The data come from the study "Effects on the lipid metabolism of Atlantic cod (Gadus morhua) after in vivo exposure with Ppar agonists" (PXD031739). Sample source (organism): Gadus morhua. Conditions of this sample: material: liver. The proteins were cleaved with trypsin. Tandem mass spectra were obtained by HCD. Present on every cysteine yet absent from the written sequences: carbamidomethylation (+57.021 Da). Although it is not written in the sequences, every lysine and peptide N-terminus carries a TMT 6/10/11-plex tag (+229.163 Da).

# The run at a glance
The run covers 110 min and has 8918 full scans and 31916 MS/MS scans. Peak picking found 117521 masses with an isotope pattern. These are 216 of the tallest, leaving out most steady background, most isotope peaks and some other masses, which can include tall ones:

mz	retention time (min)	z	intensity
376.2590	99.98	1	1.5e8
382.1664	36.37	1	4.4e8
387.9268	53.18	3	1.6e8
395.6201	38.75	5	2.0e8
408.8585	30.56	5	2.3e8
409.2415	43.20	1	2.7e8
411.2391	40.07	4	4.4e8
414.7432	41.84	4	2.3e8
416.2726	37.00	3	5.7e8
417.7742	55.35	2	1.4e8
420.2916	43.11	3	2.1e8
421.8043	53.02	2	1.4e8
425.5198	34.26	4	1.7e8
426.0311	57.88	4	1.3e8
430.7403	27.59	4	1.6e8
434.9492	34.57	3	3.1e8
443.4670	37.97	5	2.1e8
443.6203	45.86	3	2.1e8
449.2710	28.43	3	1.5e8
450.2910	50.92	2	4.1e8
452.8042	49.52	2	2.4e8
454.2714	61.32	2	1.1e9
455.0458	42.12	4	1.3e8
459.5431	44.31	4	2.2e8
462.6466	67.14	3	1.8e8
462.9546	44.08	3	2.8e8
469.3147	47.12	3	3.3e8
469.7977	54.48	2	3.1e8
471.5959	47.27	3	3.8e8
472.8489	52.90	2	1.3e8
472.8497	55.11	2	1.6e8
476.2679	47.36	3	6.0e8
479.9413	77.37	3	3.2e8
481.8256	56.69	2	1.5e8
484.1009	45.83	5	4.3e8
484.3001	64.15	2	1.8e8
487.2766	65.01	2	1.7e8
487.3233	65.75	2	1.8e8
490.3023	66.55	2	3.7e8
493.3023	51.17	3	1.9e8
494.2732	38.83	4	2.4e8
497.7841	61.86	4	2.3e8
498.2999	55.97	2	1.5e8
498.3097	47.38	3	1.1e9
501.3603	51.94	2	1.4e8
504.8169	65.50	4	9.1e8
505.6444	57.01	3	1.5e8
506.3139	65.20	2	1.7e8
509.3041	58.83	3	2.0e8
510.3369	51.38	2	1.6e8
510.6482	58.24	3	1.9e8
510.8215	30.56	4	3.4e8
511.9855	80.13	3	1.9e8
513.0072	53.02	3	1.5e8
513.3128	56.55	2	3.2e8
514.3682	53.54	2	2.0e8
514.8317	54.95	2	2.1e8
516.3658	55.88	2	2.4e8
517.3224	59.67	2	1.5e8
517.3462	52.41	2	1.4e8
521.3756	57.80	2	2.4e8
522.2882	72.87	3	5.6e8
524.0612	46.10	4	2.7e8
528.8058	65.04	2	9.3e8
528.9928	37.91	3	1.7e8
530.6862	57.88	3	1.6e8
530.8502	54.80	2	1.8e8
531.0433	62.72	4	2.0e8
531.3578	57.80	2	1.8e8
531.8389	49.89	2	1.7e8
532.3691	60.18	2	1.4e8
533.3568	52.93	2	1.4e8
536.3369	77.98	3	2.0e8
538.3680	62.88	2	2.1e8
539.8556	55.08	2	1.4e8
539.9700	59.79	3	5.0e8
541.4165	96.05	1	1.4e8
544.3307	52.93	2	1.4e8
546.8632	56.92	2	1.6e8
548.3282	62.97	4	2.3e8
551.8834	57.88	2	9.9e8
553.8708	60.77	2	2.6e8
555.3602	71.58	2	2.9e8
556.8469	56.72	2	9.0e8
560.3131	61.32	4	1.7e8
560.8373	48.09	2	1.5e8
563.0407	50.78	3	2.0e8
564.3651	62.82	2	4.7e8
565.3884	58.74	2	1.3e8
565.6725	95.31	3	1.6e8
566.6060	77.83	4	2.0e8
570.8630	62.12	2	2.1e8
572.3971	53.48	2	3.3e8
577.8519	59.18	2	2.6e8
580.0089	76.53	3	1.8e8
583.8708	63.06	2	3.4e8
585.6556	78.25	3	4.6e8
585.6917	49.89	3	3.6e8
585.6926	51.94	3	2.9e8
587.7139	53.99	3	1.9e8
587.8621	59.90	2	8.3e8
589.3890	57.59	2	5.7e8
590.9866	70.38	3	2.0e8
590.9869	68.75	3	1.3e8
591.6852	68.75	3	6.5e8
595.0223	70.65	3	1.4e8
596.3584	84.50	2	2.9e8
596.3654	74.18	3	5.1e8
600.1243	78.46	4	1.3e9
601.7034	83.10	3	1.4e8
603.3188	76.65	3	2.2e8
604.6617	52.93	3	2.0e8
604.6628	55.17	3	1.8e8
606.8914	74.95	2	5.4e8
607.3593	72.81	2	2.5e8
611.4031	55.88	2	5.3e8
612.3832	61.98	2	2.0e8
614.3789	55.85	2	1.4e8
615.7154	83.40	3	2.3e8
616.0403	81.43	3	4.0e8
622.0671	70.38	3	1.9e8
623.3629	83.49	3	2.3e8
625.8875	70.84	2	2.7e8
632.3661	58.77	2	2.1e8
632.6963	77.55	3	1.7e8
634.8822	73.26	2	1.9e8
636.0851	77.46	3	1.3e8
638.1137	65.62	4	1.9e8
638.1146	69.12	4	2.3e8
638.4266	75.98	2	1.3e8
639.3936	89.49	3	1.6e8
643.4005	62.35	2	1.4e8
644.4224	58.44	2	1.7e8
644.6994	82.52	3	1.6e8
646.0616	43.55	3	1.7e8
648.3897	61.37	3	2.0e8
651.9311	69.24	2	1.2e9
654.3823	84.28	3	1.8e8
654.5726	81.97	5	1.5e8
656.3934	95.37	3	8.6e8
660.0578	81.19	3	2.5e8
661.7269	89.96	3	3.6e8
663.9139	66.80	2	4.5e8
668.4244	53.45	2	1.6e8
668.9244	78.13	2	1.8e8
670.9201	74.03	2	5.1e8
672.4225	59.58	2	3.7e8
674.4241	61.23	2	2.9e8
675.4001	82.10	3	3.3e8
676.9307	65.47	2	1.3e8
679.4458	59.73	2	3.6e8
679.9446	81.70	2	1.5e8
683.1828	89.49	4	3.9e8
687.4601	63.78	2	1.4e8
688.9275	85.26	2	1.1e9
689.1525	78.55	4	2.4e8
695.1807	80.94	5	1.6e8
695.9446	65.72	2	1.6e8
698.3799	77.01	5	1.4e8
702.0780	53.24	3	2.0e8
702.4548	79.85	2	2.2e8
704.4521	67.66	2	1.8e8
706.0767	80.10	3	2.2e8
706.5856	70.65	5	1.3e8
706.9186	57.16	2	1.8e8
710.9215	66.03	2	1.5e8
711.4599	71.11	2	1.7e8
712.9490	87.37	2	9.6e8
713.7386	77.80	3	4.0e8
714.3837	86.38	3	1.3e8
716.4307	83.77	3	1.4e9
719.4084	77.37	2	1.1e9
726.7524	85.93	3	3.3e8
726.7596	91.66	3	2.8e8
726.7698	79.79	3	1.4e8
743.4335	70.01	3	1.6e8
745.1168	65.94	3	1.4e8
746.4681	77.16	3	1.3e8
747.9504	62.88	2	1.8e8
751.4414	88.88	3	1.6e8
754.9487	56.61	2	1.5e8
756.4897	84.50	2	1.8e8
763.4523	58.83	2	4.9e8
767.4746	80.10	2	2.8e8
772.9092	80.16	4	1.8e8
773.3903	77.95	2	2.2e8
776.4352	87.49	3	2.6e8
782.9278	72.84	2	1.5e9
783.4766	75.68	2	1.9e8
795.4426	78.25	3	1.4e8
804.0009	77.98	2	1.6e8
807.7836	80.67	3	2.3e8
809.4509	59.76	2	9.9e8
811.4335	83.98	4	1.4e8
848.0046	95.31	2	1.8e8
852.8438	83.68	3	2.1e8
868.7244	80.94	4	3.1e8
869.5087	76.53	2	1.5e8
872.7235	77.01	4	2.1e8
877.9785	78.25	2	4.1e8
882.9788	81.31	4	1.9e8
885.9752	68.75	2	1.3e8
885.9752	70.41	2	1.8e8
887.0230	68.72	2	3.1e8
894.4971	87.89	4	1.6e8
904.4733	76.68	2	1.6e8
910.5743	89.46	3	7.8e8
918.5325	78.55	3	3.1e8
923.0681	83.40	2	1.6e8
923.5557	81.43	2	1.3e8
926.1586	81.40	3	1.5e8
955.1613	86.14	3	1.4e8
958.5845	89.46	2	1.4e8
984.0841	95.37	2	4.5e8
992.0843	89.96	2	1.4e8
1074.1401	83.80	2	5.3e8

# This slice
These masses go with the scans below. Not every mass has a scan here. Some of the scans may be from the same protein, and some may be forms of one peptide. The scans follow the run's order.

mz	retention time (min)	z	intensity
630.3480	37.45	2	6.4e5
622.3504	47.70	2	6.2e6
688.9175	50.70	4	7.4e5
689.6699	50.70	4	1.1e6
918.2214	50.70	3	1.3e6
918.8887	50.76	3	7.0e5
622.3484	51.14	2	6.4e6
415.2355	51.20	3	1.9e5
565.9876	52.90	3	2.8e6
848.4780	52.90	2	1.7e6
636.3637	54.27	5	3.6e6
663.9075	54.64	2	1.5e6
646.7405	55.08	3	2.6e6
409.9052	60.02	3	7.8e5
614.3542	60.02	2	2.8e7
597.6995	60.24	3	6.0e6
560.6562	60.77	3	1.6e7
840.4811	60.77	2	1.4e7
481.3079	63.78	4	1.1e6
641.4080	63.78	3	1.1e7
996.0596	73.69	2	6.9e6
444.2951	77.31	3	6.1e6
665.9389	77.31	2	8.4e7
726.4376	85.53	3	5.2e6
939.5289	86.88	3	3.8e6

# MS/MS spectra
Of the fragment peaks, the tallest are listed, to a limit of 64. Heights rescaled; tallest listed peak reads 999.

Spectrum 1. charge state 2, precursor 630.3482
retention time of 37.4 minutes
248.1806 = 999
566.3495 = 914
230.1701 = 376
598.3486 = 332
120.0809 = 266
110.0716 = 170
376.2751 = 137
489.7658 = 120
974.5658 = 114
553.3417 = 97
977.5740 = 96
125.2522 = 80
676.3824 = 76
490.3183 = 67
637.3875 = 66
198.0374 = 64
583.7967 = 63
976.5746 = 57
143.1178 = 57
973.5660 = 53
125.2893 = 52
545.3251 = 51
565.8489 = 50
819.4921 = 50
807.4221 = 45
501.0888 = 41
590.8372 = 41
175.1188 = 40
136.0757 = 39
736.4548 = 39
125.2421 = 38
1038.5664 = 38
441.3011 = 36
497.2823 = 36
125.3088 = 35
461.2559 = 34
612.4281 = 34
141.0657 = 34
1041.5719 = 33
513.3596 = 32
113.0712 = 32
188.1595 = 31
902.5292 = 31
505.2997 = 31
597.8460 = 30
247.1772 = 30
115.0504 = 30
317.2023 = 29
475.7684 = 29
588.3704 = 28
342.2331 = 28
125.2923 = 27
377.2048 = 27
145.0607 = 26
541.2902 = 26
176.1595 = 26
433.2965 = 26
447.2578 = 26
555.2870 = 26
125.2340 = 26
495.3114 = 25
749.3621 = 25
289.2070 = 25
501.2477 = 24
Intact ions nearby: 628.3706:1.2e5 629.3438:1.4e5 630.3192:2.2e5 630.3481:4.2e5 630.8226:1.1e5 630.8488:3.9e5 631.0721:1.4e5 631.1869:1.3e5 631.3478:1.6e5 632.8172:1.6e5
Possible sequences:
#1 M[Oxidation]M[Oxidation]VFGGK | high, 90%
Protein: Macrophage migration inhibitory factor (mif, A0A8C5A4I1)
What each peak is: 120.0809 (imm(F)), 230.1701 (tag ion), 376.2751 (y1), 377.2048 (b1), 433.2965 (y2), 490.3183 (y3), 598.3486 (p-64^2+), 637.3875 (y4), 736.4548 (y5), 819.4921 (y6-64)

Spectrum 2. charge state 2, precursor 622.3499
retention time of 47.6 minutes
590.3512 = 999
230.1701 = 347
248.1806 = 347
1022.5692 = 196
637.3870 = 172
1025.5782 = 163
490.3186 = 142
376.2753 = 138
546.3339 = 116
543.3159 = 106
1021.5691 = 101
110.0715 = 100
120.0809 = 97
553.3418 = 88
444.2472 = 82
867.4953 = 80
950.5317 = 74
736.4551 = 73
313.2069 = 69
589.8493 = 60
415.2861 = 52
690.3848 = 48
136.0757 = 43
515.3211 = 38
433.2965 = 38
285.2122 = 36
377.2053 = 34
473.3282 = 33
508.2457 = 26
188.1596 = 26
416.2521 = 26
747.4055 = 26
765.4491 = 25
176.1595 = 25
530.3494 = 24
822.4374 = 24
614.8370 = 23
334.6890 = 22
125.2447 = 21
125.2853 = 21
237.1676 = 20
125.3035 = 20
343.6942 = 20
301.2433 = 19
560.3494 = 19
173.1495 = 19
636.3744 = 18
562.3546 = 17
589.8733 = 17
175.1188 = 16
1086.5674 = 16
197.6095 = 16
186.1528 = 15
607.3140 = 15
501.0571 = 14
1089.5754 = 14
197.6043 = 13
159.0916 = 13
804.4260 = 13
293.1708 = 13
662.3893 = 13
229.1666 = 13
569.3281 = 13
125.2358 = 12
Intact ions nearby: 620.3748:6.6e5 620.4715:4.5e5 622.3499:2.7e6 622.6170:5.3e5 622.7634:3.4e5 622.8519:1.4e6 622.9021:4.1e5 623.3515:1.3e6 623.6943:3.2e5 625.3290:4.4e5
Compared with scan 1, the neutral mass is about 16.00 Da lighter. Recurring here: that scan's b1, y1, y2, y3, y4 and y5.
Possible sequences:
#1 M[Oxidation]MVFGGK | very high, 99%
Protein: Macrophage migration inhibitory factor (mif, A0A8C5A4I1)
What each peak is: 120.0809 (imm(F)), 230.1701 (tag ion), 376.2753 (y1), 377.2053 (b1), 415.2861 (y2-18), 433.2965 (y2), 444.2472 (b2-64), 490.3186 (y3), 508.2457 (b2), 543.3159 (b3-64), 590.3512 (p-64^2+), 607.3140 (b3), 637.3870 (y4), 690.3848 (b4-64), 736.4551 (y5), 747.4055 (b5-64), 804.4260 (b6-64), 867.4953 (y6)

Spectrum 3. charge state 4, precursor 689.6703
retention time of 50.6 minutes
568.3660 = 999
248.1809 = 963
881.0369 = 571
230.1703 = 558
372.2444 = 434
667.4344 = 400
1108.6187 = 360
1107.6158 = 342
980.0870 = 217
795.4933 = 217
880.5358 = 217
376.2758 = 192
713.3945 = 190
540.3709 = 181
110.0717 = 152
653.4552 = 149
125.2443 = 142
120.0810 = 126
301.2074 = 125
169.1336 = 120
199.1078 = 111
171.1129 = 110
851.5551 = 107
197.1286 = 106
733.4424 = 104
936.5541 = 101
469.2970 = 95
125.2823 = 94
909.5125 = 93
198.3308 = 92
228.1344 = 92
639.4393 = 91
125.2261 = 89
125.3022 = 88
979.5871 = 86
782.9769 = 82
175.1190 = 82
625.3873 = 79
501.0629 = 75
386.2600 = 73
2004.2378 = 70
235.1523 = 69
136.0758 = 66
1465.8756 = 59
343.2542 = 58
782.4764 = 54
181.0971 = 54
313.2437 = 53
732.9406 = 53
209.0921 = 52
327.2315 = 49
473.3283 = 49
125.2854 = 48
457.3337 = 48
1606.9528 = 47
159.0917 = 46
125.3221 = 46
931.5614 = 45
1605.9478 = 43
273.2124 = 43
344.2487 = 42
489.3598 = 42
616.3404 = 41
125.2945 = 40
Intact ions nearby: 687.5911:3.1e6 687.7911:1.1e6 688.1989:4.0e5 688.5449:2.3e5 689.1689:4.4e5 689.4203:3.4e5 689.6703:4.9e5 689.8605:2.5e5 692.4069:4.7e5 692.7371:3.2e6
Possible sequences:
#1 AAPVVQPTPVVKPTPVPTATPAR as its M+3 isotope | very high, 99%
Protein: Uncharacterized protein (si:ch73-252i11.1, A0A8C5CEW9)
What each peak is: 175.1190 (y1), 230.1703 (tag ion), 273.2124 (a1), 301.2074 (b1), 344.2487 (a2), 372.2444 (b2), 469.2970 (b3), 540.3709 (a4), 568.3660 (b4), 616.3404 (y6), 639.4393 (a5), 653.4552 (internal PVVK), 667.4344 (b5), 713.3945 (y7), 732.9406 (y12^2+), 733.4424 (y12^2+ iso1), 782.4764 (y13^2+), 782.9769 (y13^2+ iso1), 795.4933 (b6), 851.5551 (internal PTPVVK), 880.5358 (y15^2+), 881.0369 (y15^2+ iso1), 909.5125 (y9), 979.5871 (y17^2+), 980.0870 (y17^2+ iso1), 1107.6158 (y11), 1108.6187 (y11 iso1)

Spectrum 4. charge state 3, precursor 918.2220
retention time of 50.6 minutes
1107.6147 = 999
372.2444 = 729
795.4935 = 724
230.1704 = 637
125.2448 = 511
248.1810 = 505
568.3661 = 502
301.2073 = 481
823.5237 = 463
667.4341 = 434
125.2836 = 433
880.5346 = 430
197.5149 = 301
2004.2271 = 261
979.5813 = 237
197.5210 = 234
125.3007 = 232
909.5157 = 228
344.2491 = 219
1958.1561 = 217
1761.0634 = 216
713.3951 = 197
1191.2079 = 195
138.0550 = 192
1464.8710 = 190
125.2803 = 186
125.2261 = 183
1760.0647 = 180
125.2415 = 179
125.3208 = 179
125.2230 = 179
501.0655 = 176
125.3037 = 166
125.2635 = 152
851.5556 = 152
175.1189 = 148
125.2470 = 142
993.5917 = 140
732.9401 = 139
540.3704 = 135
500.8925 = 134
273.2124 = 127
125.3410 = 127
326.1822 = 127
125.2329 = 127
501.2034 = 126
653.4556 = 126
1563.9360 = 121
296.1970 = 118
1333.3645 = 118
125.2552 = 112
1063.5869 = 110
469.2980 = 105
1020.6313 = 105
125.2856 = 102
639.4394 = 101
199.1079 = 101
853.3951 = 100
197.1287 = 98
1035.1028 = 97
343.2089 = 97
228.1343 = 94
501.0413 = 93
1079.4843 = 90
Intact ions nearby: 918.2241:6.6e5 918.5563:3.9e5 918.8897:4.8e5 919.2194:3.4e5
Possible sequences:
#1 AAPVVQPTPVVKPTPVPTATPAR | very high, 99%
Protein: Uncharacterized protein (si:ch73-252i11.1, A0A8C5CEW9)
What each peak is: 175.1189 (y1), 197.1287 (internal PV), 199.1079 (internal PT), 228.1343 (internal VQ), 230.1704 (tag ion), 273.2124 (a1), 296.1970 (internal PVV), 301.2073 (b1), 326.1822 (y3-17), 343.2089 (y3), 344.2491 (a2), 372.2444 (b2), 469.2980 (b3), 540.3704 (a4), 568.3661 (b4), 639.4394 (a5), 653.4556 (internal PVVK), 667.4341 (b5), 713.3951 (y7), 732.9401 (y12^2+), 795.4935 (b6), 823.5237 (b12^2+), 851.5556 (internal PTPVVK), 880.5346 (y15^2+), 909.5157 (y9), 979.5813 (y17^2+), 993.5917 (b8), 1020.6313 (b16^2+), 1035.1028 (y18-17^2+), 1107.6147 (y11), 1191.2079 (y21^2+), 1464.8710 (y12), 1563.9360 (y13), 1760.0647 (y15), 1761.0634 (y15 iso1), 1958.1561 (y17)

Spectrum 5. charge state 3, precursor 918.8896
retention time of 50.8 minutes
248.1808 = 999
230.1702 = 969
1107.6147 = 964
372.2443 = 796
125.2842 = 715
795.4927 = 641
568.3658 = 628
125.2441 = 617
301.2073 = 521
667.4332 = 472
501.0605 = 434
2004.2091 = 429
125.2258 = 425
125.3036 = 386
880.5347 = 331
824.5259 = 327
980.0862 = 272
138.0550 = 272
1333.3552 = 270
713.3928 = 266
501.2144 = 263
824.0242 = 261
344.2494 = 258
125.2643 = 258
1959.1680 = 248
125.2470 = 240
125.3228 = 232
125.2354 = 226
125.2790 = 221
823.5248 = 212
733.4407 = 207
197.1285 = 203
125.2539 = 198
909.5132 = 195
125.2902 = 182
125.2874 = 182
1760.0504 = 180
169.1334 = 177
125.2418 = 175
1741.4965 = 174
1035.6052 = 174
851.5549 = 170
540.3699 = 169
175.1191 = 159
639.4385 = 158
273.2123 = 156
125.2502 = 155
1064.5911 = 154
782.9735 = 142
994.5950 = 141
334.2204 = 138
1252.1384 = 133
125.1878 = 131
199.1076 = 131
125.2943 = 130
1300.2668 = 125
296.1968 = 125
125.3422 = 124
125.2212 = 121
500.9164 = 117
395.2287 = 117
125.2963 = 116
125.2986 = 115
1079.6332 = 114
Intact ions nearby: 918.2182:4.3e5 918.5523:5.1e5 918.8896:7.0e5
Possible sequences:
#1 AAPVVQPTPVVKPTPVPTATPAR as its M+2 isotope | high, 90%
Protein: Uncharacterized protein (si:ch73-252i11.1, A0A8C5CEW9)
What each peak is: 175.1191 (y1), 230.1702 (tag ion), 273.2123 (a1), 296.1968 (internal PVV), 301.2073 (b1), 344.2494 (a2), 372.2443 (b2), 395.2287 (internal PTPV), 540.3699 (a4), 568.3658 (b4), 639.4385 (a5), 667.4332 (b5), 713.3928 (y7), 795.4927 (b6), 823.5248 (b12^2+), 824.0242 (b12^2+ iso1), 824.5259 (b12^2+ iso2), 851.5549 (internal PTPVVK), 880.5347 (y15^2+), 909.5132 (y9), 1107.6147 (y11), 1760.0504 (y15)

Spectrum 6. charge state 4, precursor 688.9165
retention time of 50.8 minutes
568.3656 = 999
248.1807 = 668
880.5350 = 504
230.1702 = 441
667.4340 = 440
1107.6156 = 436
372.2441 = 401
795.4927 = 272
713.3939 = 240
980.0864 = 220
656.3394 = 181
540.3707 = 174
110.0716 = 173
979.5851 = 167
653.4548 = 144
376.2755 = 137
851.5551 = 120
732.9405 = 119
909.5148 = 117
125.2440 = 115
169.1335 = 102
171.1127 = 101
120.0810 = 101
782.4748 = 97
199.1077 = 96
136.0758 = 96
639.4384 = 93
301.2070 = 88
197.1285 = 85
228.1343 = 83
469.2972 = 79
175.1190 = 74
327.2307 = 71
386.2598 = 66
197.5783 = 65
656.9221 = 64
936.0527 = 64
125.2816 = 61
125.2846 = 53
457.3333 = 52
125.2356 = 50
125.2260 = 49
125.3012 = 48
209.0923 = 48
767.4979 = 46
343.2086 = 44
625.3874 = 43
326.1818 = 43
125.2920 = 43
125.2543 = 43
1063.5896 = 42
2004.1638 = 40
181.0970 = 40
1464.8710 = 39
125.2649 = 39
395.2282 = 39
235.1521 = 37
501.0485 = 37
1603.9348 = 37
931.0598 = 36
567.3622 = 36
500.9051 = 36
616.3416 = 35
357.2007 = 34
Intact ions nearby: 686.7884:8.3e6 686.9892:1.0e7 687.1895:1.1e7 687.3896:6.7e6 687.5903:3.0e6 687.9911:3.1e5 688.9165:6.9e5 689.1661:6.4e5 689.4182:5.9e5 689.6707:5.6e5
The same neutral mass as scan 4, in a different charge state and at about the same time. Shared peaks include scan 4's y3, y7, y9, y11, y12, y12^2+, y15^2+ and y17^2+.
Possible sequences:
#1 AAPVVQPTPVVKPTPVPTATPAR | very high, 99%
Protein: Uncharacterized protein (si:ch73-252i11.1, A0A8C5CEW9)
What each peak is: 169.1335 (internal PV-28), 171.1127 (internal PT-28), 175.1190 (y1), 181.0970 (internal PT-18), 197.1285 (internal PV), 199.1077 (internal PT), 228.1343 (internal VQ), 230.1702 (tag ion), 301.2070 (b1), 326.1818 (y3-17), 343.2086 (y3), 357.2007 (y7^2+), 372.2441 (b2), 395.2282 (internal PTPV), 457.3333 (internal VK), 469.2972 (b3), 540.3707 (a4), 568.3656 (b4), 616.3416 (y6), 639.4384 (a5), 653.4548 (internal PVVK), 667.4340 (b5), 713.3939 (y7), 732.9405 (y12^2+), 767.4979 (a6), 782.4748 (y13^2+), 795.4927 (b6), 851.5551 (internal PTPVVK), 880.5350 (y15^2+), 909.5148 (y9), 931.0598 (y16^2+), 979.5851 (y17^2+), 980.0864 (y17^2+ iso1), 1107.6156 (y11), 1464.8710 (y12)

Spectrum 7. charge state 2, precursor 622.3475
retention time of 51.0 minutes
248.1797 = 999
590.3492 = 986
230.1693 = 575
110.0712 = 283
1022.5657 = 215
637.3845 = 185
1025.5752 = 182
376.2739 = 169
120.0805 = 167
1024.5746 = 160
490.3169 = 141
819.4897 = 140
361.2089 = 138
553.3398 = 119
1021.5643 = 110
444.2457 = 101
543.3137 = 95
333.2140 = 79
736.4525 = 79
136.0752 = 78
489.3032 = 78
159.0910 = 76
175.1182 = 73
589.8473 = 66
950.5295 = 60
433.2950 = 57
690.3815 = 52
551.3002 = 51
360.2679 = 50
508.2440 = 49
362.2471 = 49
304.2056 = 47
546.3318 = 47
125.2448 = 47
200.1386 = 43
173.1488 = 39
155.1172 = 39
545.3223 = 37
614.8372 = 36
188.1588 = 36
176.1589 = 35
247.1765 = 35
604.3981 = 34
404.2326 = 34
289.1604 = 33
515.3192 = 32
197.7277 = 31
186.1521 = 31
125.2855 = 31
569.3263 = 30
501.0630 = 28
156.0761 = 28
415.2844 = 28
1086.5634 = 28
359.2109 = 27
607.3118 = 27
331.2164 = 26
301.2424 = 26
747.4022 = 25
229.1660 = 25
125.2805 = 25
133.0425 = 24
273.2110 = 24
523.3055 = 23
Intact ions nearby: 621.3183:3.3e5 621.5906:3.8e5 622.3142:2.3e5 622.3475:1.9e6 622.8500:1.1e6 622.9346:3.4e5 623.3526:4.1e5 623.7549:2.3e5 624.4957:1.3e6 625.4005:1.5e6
Same precursor as scan 2, but 3 min later. A modification may sit on another residue here, which would move the fragments between the two sites. Shared peaks include scan 2's b2, b3, y1, y2, y3, y4 and y5.
Possible sequences:
#1 MM[Oxidation]VFGGK | high, 90%
Protein: Macrophage migration inhibitory factor (mif, A0A8C5A4I1)
What each peak is: 120.0805 (imm(F)), 230.1693 (tag ion), 333.2140 (a1), 361.2089 (b1), 376.2739 (y1), 415.2844 (y2-18), 433.2950 (y2), 444.2457 (b2-64), 490.3169 (y3), 508.2440 (b2), 543.3137 (b3-64), 590.3492 (p-64^2+), 607.3118 (b3), 637.3845 (y4), 690.3815 (b4-64), 736.4525 (y5), 747.4022 (b5-64), 819.4897 (y6-64)

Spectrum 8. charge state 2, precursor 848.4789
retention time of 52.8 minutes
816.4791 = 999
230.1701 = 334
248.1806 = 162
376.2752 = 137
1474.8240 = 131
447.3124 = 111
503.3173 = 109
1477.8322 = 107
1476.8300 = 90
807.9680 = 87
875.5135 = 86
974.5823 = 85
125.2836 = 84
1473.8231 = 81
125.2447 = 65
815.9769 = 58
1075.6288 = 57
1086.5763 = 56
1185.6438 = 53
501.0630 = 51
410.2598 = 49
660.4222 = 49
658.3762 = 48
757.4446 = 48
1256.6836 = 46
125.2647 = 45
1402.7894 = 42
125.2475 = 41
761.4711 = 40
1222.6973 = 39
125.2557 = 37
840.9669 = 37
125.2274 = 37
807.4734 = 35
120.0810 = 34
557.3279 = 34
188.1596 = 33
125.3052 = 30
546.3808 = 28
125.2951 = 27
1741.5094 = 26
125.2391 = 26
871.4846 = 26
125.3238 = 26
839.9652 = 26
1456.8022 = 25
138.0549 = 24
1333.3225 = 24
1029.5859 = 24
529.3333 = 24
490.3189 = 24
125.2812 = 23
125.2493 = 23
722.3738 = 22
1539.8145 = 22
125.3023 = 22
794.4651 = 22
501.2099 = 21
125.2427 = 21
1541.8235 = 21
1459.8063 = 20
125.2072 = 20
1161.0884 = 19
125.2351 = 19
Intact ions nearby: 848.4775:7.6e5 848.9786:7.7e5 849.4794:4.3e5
Possible sequences:
#1 PM[Oxidation]FTVNTNVAK | very high, 99%
Protein: Macrophage migration inhibitory factor (mif, A0A8C5A4I1)
What each peak is: 120.0810 (imm(F)), 230.1701 (tag ion), 376.2752 (y1), 410.2598 (b2-64), 447.3124 (y2), 546.3808 (y3), 557.3279 (b3-64), 658.3762 (b4-64), 660.4222 (y4), 722.3738 (b4), 757.4446 (b5-64), 761.4711 (y5), 816.4791 (p-64^2+), 839.9652 (p-17^2+), 871.4846 (b6-64), 875.5135 (y6), 974.5823 (y7), 1075.6288 (y8), 1086.5763 (b8-64), 1185.6438 (b9-64), 1222.6973 (y9), 1256.6836 (b10-64)

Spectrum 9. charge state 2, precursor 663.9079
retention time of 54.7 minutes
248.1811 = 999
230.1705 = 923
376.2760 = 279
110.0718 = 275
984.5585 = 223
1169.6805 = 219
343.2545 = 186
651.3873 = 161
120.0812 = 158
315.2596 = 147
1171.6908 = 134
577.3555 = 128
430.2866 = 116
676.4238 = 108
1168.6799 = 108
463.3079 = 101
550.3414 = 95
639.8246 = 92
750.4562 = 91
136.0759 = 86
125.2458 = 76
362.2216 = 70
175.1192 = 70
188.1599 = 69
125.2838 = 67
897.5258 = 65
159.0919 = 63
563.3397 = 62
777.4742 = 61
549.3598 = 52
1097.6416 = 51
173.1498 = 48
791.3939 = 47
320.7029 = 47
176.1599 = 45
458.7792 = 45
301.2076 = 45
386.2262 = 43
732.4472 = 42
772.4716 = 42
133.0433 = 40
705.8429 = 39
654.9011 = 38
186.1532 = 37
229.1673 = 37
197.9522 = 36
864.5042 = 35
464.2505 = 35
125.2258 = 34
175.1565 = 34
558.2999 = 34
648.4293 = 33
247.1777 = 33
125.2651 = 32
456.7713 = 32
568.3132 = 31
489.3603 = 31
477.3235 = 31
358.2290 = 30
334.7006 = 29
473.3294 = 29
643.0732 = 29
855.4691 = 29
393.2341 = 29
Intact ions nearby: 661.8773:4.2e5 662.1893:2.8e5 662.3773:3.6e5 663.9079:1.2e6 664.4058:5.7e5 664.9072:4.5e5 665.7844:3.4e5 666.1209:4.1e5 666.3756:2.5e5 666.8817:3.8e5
Possible sequences:
#1 ISFVTSSK | very high, 99%
Protein: Multiple inositol-polyphosphate phosphatase 1a (MINPP1, A0A8C5CE67)
What each peak is: 120.0812 (imm(F)), 230.1705 (tag ion), 315.2596 (a1), 343.2545 (b1), 376.2760 (y1), 430.2866 (b2), 463.3079 (y2), 549.3598 (a3), 550.3414 (y3), 577.3555 (b3), 648.4293 (a4), 651.3873 (y4), 654.9011 (p-18^2+), 676.4238 (b4), 732.4472 (y5-18), 750.4562 (y5), 777.4742 (b5), 864.5042 (b6), 897.5258 (y6), 984.5585 (y7)

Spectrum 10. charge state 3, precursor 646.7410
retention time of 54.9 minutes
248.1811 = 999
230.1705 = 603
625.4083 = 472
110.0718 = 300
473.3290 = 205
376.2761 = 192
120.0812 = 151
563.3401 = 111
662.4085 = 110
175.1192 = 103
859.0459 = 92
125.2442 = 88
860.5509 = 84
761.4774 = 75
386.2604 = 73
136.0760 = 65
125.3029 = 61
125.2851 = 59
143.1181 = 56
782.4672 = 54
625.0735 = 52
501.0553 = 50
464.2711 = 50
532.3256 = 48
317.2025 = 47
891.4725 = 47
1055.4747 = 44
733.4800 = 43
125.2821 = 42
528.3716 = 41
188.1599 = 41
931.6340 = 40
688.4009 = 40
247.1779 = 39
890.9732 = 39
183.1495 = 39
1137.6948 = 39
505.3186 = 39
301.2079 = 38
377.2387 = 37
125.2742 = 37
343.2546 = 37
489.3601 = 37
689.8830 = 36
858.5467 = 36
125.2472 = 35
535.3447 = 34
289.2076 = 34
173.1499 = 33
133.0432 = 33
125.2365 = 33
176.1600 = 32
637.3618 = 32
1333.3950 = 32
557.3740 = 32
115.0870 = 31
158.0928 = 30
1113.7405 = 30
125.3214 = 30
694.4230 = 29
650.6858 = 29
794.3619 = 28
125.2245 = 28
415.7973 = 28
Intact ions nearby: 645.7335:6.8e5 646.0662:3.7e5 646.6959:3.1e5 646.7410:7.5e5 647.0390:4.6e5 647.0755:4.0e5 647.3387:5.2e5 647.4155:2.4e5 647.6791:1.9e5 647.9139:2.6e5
Possible sequences:
#1 SFVVVM[Oxidation]VTKPK | very high, 99%
Protein: UV excision repair protein RAD23 (RAD23B, A0A8C4Z0V1)
What each peak is: 120.0812 (imm(F)), 230.1705 (tag ion), 289.2076 (a1), 317.2025 (b1), 376.2761 (y1), 415.7973 (y3^2+), 464.2711 (b2), 473.3290 (y2), 535.3447 (a3), 563.3401 (b3), 625.4083 (p-64^3+), 662.4085 (b4), 733.4800 (a5), 761.4774 (b5), 931.6340 (y4), 1113.7405 (y6-64)

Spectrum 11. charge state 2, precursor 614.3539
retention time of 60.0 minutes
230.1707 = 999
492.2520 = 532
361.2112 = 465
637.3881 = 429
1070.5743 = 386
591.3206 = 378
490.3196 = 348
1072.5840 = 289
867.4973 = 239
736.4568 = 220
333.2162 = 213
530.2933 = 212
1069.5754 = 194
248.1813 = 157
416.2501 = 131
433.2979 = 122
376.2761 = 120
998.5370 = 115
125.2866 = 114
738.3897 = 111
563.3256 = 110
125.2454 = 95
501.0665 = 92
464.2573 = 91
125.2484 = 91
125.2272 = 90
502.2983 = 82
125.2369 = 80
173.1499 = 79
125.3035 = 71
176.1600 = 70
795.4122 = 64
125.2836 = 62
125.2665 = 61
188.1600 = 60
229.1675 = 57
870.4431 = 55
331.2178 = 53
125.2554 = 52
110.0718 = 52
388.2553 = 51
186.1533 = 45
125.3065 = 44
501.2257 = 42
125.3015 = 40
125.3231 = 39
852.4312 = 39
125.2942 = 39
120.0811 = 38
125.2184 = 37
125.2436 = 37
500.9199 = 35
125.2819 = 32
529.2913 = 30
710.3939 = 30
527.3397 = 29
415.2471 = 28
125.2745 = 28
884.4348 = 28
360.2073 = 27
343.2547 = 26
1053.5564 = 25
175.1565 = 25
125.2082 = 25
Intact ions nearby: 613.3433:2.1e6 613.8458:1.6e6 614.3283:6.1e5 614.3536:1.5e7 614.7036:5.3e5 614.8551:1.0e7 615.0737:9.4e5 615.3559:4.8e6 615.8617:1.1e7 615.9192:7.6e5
Relative to scan 7, the neutral mass is about 15.99 Da lighter. The peaks in common include scan 7's b1, y1, y2, y3, y4 and y5. Shifted by that mass: that scan's b2 to 492.2520, b3 to 591.3206.
Possible sequences:
#1 MMVFGGK | very high, 99%
Protein: Macrophage migration inhibitory factor (mif, A0A8C5A4I1)
What each peak is: 120.0811 (imm(F)), 230.1707 (tag ion), 333.2162 (a1), 361.2112 (b1), 376.2761 (y1), 433.2979 (y2), 464.2573 (a2), 490.3196 (y3), 492.2520 (b2), 563.3256 (a3), 591.3206 (b3), 637.3881 (y4), 710.3939 (a4), 736.4568 (y5), 738.3897 (b4), 795.4122 (b5), 852.4312 (b6), 867.4973 (y6)

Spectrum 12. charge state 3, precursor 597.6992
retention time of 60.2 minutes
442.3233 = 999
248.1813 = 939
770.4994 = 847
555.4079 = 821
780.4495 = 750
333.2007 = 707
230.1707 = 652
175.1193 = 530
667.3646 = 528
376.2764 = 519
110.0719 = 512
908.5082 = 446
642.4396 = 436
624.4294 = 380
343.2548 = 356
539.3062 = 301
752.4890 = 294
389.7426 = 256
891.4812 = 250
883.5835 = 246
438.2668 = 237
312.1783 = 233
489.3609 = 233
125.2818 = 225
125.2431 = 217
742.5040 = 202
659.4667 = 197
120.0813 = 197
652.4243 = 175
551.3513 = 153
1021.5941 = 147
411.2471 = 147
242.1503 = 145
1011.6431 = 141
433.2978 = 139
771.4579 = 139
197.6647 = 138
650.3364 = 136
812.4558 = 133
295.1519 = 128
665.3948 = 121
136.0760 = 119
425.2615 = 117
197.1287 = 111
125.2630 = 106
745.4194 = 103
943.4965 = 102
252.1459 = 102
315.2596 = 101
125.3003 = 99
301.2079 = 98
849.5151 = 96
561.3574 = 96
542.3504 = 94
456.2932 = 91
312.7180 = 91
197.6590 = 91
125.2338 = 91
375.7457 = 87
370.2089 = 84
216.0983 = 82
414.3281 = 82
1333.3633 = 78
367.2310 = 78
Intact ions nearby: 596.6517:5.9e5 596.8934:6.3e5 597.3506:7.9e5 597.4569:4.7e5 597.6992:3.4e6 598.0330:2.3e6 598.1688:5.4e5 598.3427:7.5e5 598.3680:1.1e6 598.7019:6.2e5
Possible sequences:
#1 LVLSQLQLQQVHR | very high, 99%
Protein: Dynactin subunit 1 (LOC115529561, A0A8C5AJF6)
What each peak is: 110.0719 (imm(H)), 175.1193 (y1), 216.0983 (internal SQ), 230.1707 (tag ion), 242.1503 (internal QL), 295.1519 (y2-17), 312.1783 (y2), 315.2596 (a1), 343.2548 (b1), 370.2089 (internal QLQ), 411.2471 (y3), 414.3281 (a2), 442.3233 (b2), 539.3062 (y4), 555.4079 (b3), 624.4294 (b4-18), 642.4396 (b4), 650.3364 (y5-17), 667.3646 (y5), 742.5040 (a5), 752.4890 (b5-18), 770.4994 (b5), 780.4495 (y6), 883.5835 (b6), 891.4812 (y7-17), 908.5082 (y7), 1011.6431 (b7), 1021.5941 (y8)

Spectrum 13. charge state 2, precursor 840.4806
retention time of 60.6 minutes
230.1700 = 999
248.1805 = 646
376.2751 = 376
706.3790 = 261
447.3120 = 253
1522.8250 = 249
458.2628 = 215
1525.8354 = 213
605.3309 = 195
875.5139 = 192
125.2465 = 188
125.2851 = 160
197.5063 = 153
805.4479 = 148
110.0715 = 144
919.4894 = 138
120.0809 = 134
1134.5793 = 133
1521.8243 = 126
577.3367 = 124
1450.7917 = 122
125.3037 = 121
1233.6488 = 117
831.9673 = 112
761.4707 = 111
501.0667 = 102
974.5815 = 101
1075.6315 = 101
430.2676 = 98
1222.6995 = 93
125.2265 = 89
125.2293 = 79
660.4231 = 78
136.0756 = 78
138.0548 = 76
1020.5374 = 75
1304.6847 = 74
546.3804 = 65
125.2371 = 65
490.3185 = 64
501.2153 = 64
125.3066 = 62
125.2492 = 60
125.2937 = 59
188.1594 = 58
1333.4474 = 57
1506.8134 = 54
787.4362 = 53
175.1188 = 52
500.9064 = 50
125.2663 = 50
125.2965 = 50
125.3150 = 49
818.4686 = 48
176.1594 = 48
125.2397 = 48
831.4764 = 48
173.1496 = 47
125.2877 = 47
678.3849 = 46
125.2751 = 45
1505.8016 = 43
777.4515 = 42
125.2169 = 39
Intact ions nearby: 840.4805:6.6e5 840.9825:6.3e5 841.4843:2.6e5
Relative to scan 8, this peptide measures about 16.00 Da lighter. Shared peaks include scan 8's y2, y3, y4, y5, y6, y7, y8 and y9. Shifted by that mass: that scan's b4 to 706.3790.
Possible sequences:
#1 PMFTVNTNVAK | very high, 99%
Protein: Macrophage migration inhibitory factor (mif, A0A8C5A4I1)
What each peak is: 120.0809 (imm(F)), 230.1700 (tag ion), 376.2751 (y1), 430.2676 (a2), 447.3120 (y2), 458.2628 (b2), 546.3804 (y3), 577.3367 (a3), 605.3309 (b3), 660.4231 (y4), 678.3849 (a4), 706.3790 (b4), 761.4707 (y5), 777.4515 (a5), 787.4362 (b5-18), 805.4479 (b5), 831.4764 (p-18^2+), 831.9673 (p-17^2+), 875.5139 (y6), 919.4894 (b6), 974.5815 (y7), 1020.5374 (b7), 1075.6315 (y8), 1134.5793 (b8), 1222.6995 (y9), 1233.6488 (b9), 1304.6847 (b10)

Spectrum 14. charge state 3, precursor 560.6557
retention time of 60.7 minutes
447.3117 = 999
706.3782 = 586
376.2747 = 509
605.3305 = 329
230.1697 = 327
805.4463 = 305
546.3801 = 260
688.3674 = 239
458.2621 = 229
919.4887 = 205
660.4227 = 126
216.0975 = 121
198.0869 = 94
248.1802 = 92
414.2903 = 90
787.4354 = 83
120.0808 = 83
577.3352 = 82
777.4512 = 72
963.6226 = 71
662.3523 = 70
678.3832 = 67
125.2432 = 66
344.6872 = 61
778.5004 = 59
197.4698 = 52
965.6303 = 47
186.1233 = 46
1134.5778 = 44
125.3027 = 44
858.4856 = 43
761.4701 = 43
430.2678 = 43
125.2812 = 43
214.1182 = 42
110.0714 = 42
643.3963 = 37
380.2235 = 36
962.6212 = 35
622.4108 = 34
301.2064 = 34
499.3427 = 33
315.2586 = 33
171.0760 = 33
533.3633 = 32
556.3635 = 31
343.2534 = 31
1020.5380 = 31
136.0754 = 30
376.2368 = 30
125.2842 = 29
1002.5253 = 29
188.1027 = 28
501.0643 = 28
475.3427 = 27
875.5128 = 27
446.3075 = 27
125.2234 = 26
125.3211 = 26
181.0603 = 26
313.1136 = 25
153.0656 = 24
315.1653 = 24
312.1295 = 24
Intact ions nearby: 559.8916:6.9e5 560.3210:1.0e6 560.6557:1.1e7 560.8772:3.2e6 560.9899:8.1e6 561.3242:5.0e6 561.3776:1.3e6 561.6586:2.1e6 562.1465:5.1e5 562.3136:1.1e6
Same neutral mass as scan 13, in a different charge state and at about the same time. Shared peaks include that scan's b7, b8, y1, y2, y3, y4, y5 and y6.
Possible sequences:
#1 PMFTVNTNVAK | very high, 99%
Protein: Macrophage migration inhibitory factor (mif, A0A8C5A4I1)
What each peak is: 120.0808 (imm(F)), 186.1233 (internal VN-28), 188.1027 (internal NT-28), 198.0869 (internal NT-18), 214.1182 (internal VN), 216.0975 (internal NT), 230.1697 (tag ion), 315.1653 (internal TVN), 376.2747 (y1), 430.2678 (a2), 447.3117 (y2), 458.2621 (b2), 546.3801 (y3), 577.3352 (a3), 605.3305 (b3), 643.3963 (y4-17), 660.4227 (y4), 678.3832 (a4), 688.3674 (b4-18), 706.3782 (b4), 761.4701 (y5), 777.4512 (a5), 787.4354 (b5-18), 805.4463 (b5), 858.4856 (y6-17), 875.5128 (y6), 919.4887 (b6), 1002.5253 (b7-18), 1020.5380 (b7), 1134.5778 (b8)

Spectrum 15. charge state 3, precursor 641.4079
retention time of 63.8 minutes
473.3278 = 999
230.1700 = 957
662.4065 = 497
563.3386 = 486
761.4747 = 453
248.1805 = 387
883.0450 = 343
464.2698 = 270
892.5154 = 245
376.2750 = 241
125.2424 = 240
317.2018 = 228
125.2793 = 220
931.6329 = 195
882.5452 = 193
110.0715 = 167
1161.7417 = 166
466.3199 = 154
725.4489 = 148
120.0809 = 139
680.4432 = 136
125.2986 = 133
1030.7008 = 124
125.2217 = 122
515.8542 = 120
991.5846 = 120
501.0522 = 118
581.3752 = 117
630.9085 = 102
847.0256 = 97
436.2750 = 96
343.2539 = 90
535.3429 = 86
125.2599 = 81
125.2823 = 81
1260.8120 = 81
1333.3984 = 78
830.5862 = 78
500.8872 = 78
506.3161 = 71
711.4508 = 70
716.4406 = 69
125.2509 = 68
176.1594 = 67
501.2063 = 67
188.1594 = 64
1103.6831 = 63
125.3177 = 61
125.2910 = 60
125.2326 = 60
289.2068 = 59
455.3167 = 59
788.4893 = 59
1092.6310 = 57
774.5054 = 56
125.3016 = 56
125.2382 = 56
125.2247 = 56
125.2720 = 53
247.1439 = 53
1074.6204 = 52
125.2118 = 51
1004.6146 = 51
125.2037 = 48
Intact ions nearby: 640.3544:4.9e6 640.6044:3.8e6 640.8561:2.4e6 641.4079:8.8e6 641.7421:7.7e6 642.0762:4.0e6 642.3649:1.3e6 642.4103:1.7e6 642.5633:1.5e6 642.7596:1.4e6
Against scan 10, this peptide measures about 16.00 Da lighter. The peaks in common include that scan's b1, b2, b3, b4, b5, y1, y2 and y4.
Possible sequences:
#1 SFVVVMVTKPK | very high, 99%
Protein: UV excision repair protein RAD23 (RAD23B, A0A8C4Z0V1)
What each peak is: 120.0809 (imm(F)), 230.1700 (tag ion), 247.1439 (internal FV), 289.2068 (a1), 317.2018 (b1), 376.2750 (y1), 436.2750 (a2), 455.3167 (y2-18), 464.2698 (b2), 466.3199 (y4^2+), 473.3278 (y2), 515.8542 (y5^2+), 535.3429 (a3), 563.3386 (b3), 581.3752 (y6^2+), 630.9085 (y7^2+), 662.4065 (b4), 680.4432 (y8^2+), 716.4406 (b9-18^2+), 725.4489 (b9^2+), 761.4747 (b5), 830.5862 (y3), 892.5154 (b6), 931.6329 (y4), 991.5846 (b7), 1030.7008 (y5), 1074.6204 (b8-18), 1092.6310 (b8), 1161.7417 (y6), 1260.8120 (y7)

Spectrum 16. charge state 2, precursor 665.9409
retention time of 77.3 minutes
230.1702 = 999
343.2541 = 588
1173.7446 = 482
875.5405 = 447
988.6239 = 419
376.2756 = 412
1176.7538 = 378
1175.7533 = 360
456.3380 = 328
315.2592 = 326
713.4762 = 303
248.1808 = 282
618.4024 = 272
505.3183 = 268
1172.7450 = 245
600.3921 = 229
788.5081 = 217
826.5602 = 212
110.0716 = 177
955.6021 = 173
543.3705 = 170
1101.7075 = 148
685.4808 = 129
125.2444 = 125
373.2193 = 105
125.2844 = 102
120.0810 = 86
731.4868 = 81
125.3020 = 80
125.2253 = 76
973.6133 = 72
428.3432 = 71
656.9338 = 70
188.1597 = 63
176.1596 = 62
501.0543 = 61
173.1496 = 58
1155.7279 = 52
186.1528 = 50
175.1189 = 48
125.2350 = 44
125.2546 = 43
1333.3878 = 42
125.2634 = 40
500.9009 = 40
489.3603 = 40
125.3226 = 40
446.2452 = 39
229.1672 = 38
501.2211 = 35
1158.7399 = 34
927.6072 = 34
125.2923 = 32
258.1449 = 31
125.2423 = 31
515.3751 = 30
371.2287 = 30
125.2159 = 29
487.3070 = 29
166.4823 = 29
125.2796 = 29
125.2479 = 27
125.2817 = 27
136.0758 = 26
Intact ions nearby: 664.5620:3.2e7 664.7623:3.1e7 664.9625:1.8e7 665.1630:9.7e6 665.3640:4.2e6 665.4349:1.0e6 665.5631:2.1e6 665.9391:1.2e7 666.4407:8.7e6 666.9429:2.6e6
Possible sequences:
#1 LLSGLLEK | very high, 99%
Protein: Macrophage migration inhibitory factor (mif, A0A8C5A4I1)
What each peak is: 230.1702 (tag ion), 258.1449 (internal LSG), 315.2592 (a1), 343.2541 (b1), 371.2287 (internal LSGL), 376.2756 (y1), 428.3432 (a2), 456.3380 (b2), 487.3070 (y2-18), 505.3183 (y2), 515.3751 (a3), 543.3705 (b3), 600.3921 (b4), 618.4024 (y3), 656.9338 (p-18^2+), 685.4808 (a5), 713.4762 (b5), 731.4868 (y4), 788.5081 (y5), 826.5602 (b6), 875.5405 (y6), 927.6072 (a7), 955.6021 (b7), 988.6239 (y7)

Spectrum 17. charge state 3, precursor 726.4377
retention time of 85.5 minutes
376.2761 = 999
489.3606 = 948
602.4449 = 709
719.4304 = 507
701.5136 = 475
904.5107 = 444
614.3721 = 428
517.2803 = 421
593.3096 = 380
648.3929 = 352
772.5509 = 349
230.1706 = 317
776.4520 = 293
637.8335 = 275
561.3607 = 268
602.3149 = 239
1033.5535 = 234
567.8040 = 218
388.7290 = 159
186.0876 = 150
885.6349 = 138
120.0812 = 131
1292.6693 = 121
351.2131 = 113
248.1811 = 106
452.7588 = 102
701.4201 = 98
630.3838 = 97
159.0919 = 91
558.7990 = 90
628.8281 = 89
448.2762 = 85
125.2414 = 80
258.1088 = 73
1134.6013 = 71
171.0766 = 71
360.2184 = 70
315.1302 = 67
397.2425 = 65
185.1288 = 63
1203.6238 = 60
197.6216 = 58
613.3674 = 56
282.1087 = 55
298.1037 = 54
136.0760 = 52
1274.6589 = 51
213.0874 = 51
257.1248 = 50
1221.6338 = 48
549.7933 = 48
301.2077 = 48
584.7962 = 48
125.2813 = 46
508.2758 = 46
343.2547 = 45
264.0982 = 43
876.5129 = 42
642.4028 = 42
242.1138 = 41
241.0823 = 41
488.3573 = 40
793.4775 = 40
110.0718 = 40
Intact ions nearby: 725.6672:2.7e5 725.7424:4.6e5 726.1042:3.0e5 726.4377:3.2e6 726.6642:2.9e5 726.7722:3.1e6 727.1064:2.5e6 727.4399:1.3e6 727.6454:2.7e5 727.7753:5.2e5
Possible sequences:
#1 AFLSAGQETSALAVLLK | very high, 99%
Protein: Dynactin subunit 1 (LOC115529561, A0A8C5AJF6)
What each peak is: 120.0812 (imm(F)), 185.1288 (internal AL), 186.0876 (internal GQ), 230.1706 (tag ion), 257.1248 (internal AGQ), 258.1088 (internal QE), 301.2077 (b1), 315.1302 (internal GQE), 376.2761 (y1), 448.2762 (b2), 489.3606 (y2), 561.3607 (b3), 602.4449 (y3), 630.3838 (b4-18), 648.3929 (b4), 701.5136 (y4), 719.4304 (b5), 772.5509 (y5), 776.4520 (b6), 876.5129 (a7), 885.6349 (y6), 904.5107 (b7), 1033.5535 (b8), 1134.6013 (b9), 1203.6238 (b10-18), 1221.6338 (b10), 1274.6589 (b11-18), 1292.6693 (b11)

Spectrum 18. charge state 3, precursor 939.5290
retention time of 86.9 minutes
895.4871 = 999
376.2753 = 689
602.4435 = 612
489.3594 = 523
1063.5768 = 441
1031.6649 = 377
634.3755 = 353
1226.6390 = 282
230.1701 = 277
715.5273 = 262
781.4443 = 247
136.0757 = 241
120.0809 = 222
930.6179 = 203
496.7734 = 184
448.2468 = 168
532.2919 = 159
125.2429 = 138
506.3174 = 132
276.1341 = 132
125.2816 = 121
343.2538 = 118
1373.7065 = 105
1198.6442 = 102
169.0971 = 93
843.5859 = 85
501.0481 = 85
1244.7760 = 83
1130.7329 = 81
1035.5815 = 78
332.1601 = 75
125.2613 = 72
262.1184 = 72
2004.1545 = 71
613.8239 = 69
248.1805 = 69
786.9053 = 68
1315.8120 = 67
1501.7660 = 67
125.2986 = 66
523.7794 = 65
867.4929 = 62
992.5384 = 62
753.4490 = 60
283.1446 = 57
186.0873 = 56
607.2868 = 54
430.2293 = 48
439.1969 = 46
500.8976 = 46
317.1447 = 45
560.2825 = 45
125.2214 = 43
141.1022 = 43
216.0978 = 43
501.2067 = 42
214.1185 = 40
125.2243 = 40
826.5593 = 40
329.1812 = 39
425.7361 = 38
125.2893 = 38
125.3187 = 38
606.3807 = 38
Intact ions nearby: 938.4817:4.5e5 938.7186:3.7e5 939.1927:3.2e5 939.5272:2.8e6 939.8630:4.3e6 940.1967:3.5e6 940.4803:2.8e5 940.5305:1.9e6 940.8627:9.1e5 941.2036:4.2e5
Possible sequences:
#1 LYQFNPAYFQANVTSQILLK | very high, 99%
Protein: Eukaryotic translation initiation factor 3 subunit K (EIF3K, A0A8C4Z6Z1)
What each peak is: 120.0809 (imm(F)), 136.0757 (imm(Y)), 141.1022 (internal PA-28), 169.0971 (internal PA), 186.0873 (internal AN), 214.1185 (internal NV), 216.0978 (internal SQ), 230.1701 (tag ion), 262.1184 (internal FN), 276.1341 (internal QF), 317.1447 (internal TSQ), 329.1812 (internal SQI), 332.1601 (internal PAY), 343.2538 (b1), 376.2753 (y1), 430.2293 (internal TSQI), 439.1969 (internal YQF), 489.3594 (y2), 506.3174 (b2), 602.4435 (y3), 606.3807 (a3), 607.2868 (internal PAYFQ), 634.3755 (b3), 715.5273 (y4), 753.4490 (a4), 781.4443 (b4), 826.5593 (y5-17), 843.5859 (y5), 867.4929 (a5), 895.4871 (b5), 930.6179 (y6), 992.5384 (b6), 1031.6649 (y7), 1035.5815 (a7), 1063.5768 (b7), 1130.7329 (y8), 1198.6442 (a8), 1226.6390 (b8), 1244.7760 (y9), 1315.8120 (y10), 1373.7065 (b9), 1501.7660 (b10)

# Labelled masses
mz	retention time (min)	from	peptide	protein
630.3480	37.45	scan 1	M[Oxidation]M[Oxidation]VFGGK	mif
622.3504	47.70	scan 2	M[Oxidation]MVFGGK	mif
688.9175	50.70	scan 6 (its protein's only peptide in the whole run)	AAPVVQPTPVVKPTPVPTATPAR	si:ch73-252i11.1 (rests on one peptide)
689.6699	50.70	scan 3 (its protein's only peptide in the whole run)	AAPVVQPTPVVKPTPVPTATPAR as its M+3 isotope	si:ch73-252i11.1 (rests on one peptide)
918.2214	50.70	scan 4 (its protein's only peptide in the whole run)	AAPVVQPTPVVKPTPVPTATPAR	si:ch73-252i11.1 (rests on one peptide)
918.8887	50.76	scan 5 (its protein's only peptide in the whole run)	AAPVVQPTPVVKPTPVPTATPAR as its M+2 isotope	si:ch73-252i11.1 (rests on one peptide)
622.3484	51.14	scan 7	MM[Oxidation]VFGGK	mif
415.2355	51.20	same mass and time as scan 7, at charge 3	MM[Oxidation]VFGGK	mif
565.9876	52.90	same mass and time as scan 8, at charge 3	PM[Oxidation]FTVNTNVAK	mif
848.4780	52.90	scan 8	PM[Oxidation]FTVNTNVAK	mif
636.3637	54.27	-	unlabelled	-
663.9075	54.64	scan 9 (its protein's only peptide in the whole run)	ISFVTSSK	MINPP1 (rests on one peptide)
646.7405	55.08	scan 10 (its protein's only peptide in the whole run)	SFVVVM[Oxidation]VTKPK	RAD23B (rests on one peptide)
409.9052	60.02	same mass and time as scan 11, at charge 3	MMVFGGK	mif
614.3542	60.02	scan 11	MMVFGGK	mif
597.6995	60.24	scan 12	LVLSQLQLQQVHR	Dynactin subunit 1 (A0A8C5AJF6)
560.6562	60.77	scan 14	PMFTVNTNVAK	mif
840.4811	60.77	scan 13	PMFTVNTNVAK	mif
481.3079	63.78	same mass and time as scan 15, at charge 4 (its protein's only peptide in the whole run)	SFVVVMVTKPK	RAD23B (rests on one peptide)
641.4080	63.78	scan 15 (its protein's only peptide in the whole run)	SFVVVMVTKPK	RAD23B (rests on one peptide)
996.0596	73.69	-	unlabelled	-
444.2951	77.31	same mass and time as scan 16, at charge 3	LLSGLLEK	mif
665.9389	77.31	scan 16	LLSGLLEK	mif
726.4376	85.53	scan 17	AFLSAGQETSALAVLLK	Dynactin subunit 1 (A0A8C5AJF6)
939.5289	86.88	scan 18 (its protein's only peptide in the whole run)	LYQFNPAYFQANVTSQILLK	EIF3K (rests on one peptide)

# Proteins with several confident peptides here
- Scans 1, 2, 7, 8, 11, 13, 14 and 16: 3 peptides of Macrophage migration inhibitory factor (mif, A0A8C5A4I1). These scans cover residues 2-12, 47-53 and 78-85 of its 114 residues.
- Scans 12 and 17: 2 peptides of Dynactin subunit 1 (LOC115529561, A0A8C5AJF6). These scans cover residues 974-990 and 1462-1474 of its 1478 residues.